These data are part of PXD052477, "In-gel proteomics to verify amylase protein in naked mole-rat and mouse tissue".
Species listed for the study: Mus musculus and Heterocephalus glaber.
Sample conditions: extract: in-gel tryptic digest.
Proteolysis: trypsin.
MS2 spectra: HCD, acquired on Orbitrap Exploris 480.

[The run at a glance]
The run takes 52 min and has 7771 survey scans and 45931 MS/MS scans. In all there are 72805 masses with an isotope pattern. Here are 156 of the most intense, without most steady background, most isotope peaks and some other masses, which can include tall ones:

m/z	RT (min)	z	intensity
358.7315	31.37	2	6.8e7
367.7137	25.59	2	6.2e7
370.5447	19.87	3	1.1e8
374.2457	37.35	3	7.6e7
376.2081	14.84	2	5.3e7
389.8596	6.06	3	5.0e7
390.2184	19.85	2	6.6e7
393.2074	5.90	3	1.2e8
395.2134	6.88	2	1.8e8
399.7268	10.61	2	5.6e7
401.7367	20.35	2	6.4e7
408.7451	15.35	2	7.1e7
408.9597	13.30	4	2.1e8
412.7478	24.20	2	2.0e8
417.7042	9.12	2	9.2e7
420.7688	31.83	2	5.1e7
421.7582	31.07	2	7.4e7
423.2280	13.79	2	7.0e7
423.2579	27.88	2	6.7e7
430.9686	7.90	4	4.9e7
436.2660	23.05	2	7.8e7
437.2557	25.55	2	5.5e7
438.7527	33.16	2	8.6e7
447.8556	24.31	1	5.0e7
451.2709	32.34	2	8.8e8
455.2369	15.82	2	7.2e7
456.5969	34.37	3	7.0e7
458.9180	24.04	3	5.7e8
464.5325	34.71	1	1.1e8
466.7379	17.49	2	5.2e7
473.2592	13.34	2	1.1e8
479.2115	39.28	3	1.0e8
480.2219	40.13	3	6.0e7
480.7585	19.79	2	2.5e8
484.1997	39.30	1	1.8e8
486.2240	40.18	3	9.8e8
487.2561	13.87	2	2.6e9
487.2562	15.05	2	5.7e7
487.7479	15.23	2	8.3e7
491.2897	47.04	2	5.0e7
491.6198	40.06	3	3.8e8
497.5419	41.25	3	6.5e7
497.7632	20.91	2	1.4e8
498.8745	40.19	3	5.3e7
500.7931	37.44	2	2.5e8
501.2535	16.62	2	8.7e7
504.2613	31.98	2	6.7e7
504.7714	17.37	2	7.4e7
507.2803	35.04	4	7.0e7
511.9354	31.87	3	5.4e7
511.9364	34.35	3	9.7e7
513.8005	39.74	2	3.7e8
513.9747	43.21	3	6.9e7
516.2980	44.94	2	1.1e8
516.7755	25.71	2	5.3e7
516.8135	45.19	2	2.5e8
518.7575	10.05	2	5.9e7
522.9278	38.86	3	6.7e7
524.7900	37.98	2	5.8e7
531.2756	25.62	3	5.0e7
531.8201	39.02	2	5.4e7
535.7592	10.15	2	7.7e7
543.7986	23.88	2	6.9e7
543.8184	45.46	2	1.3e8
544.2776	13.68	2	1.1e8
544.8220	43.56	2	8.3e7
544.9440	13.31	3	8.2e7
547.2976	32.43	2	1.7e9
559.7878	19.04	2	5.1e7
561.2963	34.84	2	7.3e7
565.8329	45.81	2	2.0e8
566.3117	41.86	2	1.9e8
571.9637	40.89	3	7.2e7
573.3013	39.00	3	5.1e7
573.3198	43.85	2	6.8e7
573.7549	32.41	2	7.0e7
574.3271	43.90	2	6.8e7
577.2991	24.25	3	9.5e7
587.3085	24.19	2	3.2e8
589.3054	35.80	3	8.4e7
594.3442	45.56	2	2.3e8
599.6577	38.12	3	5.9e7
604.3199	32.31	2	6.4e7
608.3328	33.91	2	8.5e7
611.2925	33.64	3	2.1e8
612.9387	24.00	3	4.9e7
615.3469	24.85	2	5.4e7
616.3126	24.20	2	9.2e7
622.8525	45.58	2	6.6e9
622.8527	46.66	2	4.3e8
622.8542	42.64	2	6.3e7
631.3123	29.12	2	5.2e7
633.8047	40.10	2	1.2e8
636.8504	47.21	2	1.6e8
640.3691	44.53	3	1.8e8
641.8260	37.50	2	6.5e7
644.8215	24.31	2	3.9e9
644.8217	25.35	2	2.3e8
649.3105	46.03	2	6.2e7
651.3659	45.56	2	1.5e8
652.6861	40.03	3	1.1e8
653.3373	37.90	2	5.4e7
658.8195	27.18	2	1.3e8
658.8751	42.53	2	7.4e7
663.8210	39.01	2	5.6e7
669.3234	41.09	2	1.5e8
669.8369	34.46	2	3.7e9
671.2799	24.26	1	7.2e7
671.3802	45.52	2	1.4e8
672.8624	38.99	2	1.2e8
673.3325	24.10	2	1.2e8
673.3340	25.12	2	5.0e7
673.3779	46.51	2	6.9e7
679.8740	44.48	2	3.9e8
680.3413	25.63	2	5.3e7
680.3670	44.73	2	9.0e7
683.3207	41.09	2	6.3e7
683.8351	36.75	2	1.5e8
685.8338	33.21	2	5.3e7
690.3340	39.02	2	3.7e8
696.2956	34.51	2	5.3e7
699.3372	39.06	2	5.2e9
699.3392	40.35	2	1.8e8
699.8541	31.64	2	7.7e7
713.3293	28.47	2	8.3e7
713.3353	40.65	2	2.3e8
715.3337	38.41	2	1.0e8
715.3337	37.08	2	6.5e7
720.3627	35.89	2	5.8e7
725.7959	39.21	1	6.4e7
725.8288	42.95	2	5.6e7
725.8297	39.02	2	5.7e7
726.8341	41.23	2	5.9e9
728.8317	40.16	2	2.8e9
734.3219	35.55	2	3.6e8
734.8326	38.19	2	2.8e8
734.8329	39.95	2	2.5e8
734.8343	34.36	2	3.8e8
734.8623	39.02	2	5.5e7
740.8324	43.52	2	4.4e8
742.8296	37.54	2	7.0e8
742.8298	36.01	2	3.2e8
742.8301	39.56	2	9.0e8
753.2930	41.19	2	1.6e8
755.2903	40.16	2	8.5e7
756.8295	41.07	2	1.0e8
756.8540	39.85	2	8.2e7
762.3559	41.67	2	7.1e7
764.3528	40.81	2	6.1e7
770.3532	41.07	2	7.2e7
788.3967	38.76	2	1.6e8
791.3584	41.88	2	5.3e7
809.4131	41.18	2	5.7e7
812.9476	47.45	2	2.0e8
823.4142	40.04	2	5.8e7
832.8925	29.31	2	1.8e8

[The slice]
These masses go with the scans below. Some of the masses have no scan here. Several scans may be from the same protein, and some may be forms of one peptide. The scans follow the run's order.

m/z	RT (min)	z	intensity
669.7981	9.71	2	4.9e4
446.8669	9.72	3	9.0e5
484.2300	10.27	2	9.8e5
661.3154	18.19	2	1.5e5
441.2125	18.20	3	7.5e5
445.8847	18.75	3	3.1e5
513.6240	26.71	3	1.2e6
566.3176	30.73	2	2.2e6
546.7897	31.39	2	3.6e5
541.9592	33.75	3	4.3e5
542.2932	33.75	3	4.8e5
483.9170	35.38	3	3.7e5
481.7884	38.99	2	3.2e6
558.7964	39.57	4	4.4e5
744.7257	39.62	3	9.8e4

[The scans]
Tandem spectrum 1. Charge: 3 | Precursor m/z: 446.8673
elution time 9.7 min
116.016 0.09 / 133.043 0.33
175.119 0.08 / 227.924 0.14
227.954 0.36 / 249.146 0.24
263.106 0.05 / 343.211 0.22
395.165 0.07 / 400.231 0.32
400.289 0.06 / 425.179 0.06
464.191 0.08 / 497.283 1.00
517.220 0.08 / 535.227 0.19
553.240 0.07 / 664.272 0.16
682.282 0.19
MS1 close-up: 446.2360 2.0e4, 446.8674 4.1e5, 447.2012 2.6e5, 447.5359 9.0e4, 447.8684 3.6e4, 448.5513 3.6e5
First choice: EQHSAEC(cam)PGPAR - 0.99
Fragment ions: 133.043 (Imm-C(cam)), 175.119 (y1), 249.146 (y5++), 343.211 (y3), 395.165 (b3), 400.231 (y4), 425.179 (int(HSAE)), 464.191 (b4-H2O), 497.283 (y5), 535.227 (b5-H2O), 553.240 (b5), 664.272 (b6-H2O), 682.282 (b6)

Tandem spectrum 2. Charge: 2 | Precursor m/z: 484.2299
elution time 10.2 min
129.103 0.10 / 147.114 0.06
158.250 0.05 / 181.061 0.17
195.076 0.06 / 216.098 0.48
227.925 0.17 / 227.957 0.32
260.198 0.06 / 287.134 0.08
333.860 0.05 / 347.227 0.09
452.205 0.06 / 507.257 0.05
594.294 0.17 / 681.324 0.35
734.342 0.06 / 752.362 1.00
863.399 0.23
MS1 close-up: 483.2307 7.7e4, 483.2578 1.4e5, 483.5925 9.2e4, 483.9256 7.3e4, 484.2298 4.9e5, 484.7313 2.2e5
First choice: SQASSC(cam)SLK - 0.99
Fragment ions: 129.103 (y1-H2O), 147.114 (y1), 216.098 (b2), 260.198 (y2), 287.134 (b3), 347.227 (y3), 507.257 (y4), 594.294 (y5), 681.324 (y6), 734.342 (y7-H2O), 752.362 (y7), 863.399 (y8-NH3)

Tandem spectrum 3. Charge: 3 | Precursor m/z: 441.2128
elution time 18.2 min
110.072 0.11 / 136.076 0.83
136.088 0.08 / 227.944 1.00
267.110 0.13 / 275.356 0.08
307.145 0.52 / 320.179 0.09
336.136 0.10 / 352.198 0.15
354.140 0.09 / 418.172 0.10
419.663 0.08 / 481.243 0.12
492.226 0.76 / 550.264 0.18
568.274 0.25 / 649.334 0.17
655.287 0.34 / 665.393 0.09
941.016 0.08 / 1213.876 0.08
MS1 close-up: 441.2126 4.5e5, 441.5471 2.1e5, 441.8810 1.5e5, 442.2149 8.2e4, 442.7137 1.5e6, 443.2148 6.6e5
First choice: TLHESVYGQC(cam)K - 0.99
Fragment ions: 110.072 (Imm-H), 136.076 (Imm-Y), 267.110 (int(HE)), 307.145 (y2), 352.198 (b3), 354.140 (int(HES)), 481.243 (b4), 492.226 (y4), 550.264 (b5-H2O), 568.274 (b5), 649.334 (b6-H2O), 655.287 (y5)

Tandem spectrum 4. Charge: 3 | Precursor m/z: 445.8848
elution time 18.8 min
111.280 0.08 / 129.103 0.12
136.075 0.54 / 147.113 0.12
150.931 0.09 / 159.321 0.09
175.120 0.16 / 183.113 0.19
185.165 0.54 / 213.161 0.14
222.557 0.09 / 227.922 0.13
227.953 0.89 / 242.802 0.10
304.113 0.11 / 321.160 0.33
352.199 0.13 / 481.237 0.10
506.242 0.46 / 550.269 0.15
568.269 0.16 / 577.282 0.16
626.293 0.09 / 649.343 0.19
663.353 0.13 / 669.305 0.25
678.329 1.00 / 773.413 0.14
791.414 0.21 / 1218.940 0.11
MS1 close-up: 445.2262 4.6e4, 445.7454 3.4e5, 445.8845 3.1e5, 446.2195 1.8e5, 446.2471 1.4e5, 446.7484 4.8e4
Relative to scan 3, this peptide measures about 14.02 Da heavier. Recurring here: that scan's b3, b4 and b5. Shifted by that mass: scan 3's y2 to 321.160, y4 to 506.242, y5 to 669.305.
First choice: TLHESVYGQC(pam)K - 0.90
Fragment ions: 129.103 (y1-H2O), 136.075 (Imm-Y), 147.113 (y1), 321.160 (y2), 352.199 (b3), 481.237 (b4), 506.242 (y4), 550.269 (b5-H2O), 568.269 (b5), 669.305 (y5)

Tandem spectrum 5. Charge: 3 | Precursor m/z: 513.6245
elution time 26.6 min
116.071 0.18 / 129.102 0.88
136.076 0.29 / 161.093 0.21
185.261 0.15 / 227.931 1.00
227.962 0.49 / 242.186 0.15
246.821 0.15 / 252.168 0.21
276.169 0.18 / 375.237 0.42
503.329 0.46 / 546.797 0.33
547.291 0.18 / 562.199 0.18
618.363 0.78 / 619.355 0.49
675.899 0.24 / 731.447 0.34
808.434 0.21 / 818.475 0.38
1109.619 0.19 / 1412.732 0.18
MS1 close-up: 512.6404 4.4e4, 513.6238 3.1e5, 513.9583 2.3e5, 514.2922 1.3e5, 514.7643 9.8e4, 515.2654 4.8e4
First choice: STLKQYSLDKVTR - 0.99
Fragment ions: 136.076 (Imm-Y), 161.093 (a2), 252.168 (y4++), 276.169 (y2), 375.237 (y3), 503.329 (y4), 546.797 (y9-NH3++), 618.363 (y5), 619.355 (y10++), 675.899 (y11++), 731.447 (y6), 808.434 (b7), 818.475 (y7), 1109.619 (y9)

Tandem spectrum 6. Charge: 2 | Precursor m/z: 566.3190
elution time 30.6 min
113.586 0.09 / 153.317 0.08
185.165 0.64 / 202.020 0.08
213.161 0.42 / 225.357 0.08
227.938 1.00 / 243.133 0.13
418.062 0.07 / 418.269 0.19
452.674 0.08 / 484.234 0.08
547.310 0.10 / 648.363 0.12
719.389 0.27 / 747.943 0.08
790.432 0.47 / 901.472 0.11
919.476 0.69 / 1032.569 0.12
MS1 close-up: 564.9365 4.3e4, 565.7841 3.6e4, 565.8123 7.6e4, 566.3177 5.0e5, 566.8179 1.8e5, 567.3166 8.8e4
First choice: VLEAATESLAK - 0.99
Fragment ions: 185.165 (a2), 213.161 (b2), 243.133 (int(LE)), 418.269 (y4), 547.310 (y5), 648.363 (y6), 719.389 (y7), 790.432 (y8), 901.472 (y9-H2O), 919.476 (y9), 1032.569 (y10)

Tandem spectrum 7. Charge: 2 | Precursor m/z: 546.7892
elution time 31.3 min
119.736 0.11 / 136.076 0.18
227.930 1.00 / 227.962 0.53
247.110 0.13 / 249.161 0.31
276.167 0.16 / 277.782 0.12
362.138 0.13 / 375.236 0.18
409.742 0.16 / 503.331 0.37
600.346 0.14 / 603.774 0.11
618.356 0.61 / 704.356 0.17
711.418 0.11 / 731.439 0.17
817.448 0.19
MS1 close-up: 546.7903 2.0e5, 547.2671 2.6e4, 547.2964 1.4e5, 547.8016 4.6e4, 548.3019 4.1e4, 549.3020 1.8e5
Against scan 5, the neutral mass is about 446.29 Da lighter. Recurring here: scan 5's y2, y3, y4, y5 and y6. Shifted by that mass: scan 5's b7 to 362.138 (b3 here).
First choice: (pyro)-QYSLDKVTR - 0.99
Fragment ions: 136.076 (Imm-Y), 247.110 (a2), 276.167 (y2), 362.138 (b3), 375.236 (y3), 409.742 (y7++), 503.331 (y4), 600.346 (y5-H2O), 618.356 (y5), 731.439 (y6)

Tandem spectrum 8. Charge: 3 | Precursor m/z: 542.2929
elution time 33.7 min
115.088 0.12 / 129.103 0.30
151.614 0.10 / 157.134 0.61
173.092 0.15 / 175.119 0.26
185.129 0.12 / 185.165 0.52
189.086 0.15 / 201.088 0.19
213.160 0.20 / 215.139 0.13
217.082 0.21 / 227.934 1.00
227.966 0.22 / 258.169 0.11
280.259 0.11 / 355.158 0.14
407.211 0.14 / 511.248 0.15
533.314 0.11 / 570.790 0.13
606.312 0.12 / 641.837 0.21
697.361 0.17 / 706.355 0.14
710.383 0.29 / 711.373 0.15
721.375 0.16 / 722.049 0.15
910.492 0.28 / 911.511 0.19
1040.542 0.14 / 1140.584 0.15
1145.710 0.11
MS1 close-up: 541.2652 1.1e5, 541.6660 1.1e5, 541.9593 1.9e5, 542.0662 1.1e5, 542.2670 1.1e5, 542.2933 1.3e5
First choice: VLEAATESLAKYNSK isolated at M+1 - 0.99
Fragment ions: 129.103 (y1-H2O), 185.165 (a2), 213.160 (b2), 511.248 (y4), 570.790 (y10++), 606.312 (y11++), 641.837 (y12++), 697.361 (y13-H2O++), 706.355 (y13++), 710.383 (y6), 910.492 (y8), 1140.584 (y10)

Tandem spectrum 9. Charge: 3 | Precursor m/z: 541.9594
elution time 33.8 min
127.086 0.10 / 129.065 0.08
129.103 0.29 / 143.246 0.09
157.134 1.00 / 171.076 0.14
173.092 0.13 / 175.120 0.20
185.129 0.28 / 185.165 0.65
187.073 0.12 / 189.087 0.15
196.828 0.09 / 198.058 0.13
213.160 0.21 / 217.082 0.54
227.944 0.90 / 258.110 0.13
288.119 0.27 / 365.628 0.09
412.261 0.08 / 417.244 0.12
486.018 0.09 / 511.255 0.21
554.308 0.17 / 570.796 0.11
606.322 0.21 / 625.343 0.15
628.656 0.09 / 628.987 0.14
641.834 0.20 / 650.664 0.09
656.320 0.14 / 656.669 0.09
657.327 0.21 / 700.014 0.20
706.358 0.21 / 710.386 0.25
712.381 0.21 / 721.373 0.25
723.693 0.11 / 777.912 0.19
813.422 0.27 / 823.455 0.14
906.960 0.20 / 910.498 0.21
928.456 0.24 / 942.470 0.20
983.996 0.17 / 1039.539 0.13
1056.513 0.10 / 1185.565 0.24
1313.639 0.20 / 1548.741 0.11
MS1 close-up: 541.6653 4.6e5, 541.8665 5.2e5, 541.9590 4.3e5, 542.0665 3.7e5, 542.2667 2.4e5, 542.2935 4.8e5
Compared with scan 6, this peptide measures about 492.23 Da heavier. Recurring here: scan 6's b2. Moved by the same mass: scan 6's y4 to 910.498 (y8 here), y5 to 1039.539 (y9 here).
First choice: VLEAATESLAKYNSK - 0.99
Fragment ions: 129.103 (y1-H2O), 185.165 (a2), 213.160 (b2), 511.255 (y4), 570.796 (y10++), 606.322 (y11++), 641.834 (y12++), 706.358 (y13++), 710.386 (y6), 823.455 (y7), 910.498 (y8), 1039.539 (y9)

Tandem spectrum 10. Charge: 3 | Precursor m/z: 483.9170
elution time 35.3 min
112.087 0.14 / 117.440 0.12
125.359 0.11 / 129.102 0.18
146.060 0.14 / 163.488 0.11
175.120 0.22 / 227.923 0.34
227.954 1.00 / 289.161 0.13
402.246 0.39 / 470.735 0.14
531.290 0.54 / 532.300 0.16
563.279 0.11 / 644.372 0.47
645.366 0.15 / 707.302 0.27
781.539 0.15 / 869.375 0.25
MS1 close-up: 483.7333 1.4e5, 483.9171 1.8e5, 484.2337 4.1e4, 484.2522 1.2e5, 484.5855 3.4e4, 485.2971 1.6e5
First choice: DQKDGYVLELNR - 0.99
Fragment ions: 112.087 (Imm-R-NH3), 175.120 (y1), 289.161 (y2), 402.246 (y3), 531.290 (y4), 644.372 (y5), 707.302 (b6)

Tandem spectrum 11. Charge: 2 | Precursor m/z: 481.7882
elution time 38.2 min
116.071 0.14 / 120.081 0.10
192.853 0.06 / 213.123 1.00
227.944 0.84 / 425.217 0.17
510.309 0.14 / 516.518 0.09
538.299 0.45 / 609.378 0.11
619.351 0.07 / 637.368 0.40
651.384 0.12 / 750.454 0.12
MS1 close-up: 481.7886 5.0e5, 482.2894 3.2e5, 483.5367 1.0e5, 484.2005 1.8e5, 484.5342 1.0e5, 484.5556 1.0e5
First choice: VTSHLVLPP - 0.99
Fragment ions: 116.071 (y1), 213.123 (y2), 425.217 (b4), 538.299 (b5), 609.378 (a6), 619.351 (b6-H2O), 637.368 (b6), 750.454 (b7)

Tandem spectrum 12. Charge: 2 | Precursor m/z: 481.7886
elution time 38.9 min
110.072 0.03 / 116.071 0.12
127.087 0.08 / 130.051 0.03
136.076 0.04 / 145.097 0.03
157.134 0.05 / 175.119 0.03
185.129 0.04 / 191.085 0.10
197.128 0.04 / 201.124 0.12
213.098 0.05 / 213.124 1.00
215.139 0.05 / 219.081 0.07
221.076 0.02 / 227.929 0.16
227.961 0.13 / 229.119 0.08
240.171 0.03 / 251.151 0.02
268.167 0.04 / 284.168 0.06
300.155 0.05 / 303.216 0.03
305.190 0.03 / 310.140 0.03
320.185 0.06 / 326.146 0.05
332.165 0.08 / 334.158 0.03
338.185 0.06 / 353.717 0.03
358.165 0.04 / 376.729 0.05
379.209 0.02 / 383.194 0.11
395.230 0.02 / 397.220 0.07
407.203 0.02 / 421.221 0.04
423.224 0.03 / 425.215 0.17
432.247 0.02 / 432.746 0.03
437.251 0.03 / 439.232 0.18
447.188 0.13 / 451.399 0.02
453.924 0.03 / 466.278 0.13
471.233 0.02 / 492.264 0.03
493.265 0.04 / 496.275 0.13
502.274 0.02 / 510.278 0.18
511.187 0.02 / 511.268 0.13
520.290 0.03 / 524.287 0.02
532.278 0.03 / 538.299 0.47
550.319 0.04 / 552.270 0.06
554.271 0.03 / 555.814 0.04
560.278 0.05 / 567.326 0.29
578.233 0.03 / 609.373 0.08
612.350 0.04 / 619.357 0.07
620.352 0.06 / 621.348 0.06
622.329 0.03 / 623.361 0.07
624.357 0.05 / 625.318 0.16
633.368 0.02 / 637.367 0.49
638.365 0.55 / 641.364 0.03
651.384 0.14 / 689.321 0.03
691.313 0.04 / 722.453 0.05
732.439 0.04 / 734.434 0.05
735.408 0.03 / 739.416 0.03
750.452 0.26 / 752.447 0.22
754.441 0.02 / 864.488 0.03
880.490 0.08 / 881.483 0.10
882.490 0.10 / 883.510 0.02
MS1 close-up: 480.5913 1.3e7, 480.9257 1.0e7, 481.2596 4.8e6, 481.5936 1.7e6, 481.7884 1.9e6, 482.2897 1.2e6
The same precursor as scan 11. Shared peaks include that scan's b4, b5, b6, b7, y1 and y2.
First choice: VTSHLVLPP - 0.99
Fragment ions: 110.072 (Imm-H), 116.071 (y1), 201.124 (b2), 213.124 (y2), 326.146 (int(TSH)), 338.185 (int(SHL)), 397.220 (a4), 407.203 (b4-H2O), 425.215 (b4), 437.251 (int(SHLV)), 439.232 (int(TSHL)), 520.290 (b5-H2O), 538.299 (b5), 609.373 (a6), 619.357 (b6-H2O), 637.367 (b6), 722.453 (a7), 732.439 (b7-H2O), 750.452 (b7)
Likely co-fragmented peptide: M(ox)ALDIEIATYRK, charge 3, m/z 480.59; its peaks: 219.081 (b2), 303.216 (y2), 332.165 (b3), 447.188 (b4), 466.278 (y3), 560.278 (b5), 567.326 (y4), 638.365 (y5), 689.321 (b6), 880.490 (y7)

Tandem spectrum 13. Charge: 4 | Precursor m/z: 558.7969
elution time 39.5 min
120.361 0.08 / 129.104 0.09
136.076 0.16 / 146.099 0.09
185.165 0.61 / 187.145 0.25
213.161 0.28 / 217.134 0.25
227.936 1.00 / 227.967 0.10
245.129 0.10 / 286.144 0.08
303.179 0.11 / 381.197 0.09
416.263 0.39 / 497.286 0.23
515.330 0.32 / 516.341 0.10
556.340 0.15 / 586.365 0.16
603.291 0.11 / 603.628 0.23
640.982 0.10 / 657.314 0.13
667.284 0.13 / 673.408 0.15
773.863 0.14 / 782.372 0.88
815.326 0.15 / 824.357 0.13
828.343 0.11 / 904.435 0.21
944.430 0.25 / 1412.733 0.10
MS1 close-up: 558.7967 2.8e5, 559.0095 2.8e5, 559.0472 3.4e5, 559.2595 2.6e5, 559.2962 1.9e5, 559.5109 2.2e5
First choice: LVVLPFPKEQHSAEC(cam)PGPAR - 0.90
Fragment ions: 185.165 (a2), 213.161 (b2), 497.286 (y5), 603.291 (y16+++), 603.628 (y16+++ isotope), 640.982 (y17+++), 657.314 (y6), 773.863 (y14-NH3++), 782.372 (y14++), 904.435 (y16++), 944.430 (y9)

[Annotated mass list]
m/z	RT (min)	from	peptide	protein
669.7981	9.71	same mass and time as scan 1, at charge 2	EQHSAEC(cam)PGPAR	Fetub
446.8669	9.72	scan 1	EQHSAEC(cam)PGPAR	Fetub
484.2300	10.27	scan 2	SQASSC(cam)SLK	Fetub
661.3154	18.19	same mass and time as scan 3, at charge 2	TLHESVYGQC(cam)K	Fetub
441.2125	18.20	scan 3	TLHESVYGQC(cam)K	Fetub
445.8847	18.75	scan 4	TLHESVYGQC(pam)K	Fetub
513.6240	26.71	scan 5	STLKQYSLDKVTR	Fetub
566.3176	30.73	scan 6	VLEAATESLAK	Fetub
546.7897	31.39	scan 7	(pyro)-QYSLDKVTR	Fetub
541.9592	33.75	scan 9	VLEAATESLAKYNSK	Fetub
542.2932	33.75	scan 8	VLEAATESLAKYNSK isolated at M+1	Fetub
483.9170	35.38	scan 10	DQKDGYVLELNR	Fetub
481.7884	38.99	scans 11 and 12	VTSHLVLPP	Fetub
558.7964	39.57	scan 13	LVVLPFPKEQHSAEC(cam)PGPAR	Fetub
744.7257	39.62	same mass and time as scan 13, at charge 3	LVVLPFPKEQHSAEC(cam)PGPAR	Fetub

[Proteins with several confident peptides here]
- Scans 1, 2, 3, 4, 5, 6, 7, 8, 9, 10, 11, 12 and 13: 10 peptides of Fetuin-B (Fetub, G5BT88, Heterocephalus glaber). These scans cover residues 57-68, 110-120, 169-196, 221-229 and 354-382 of its 382 residues.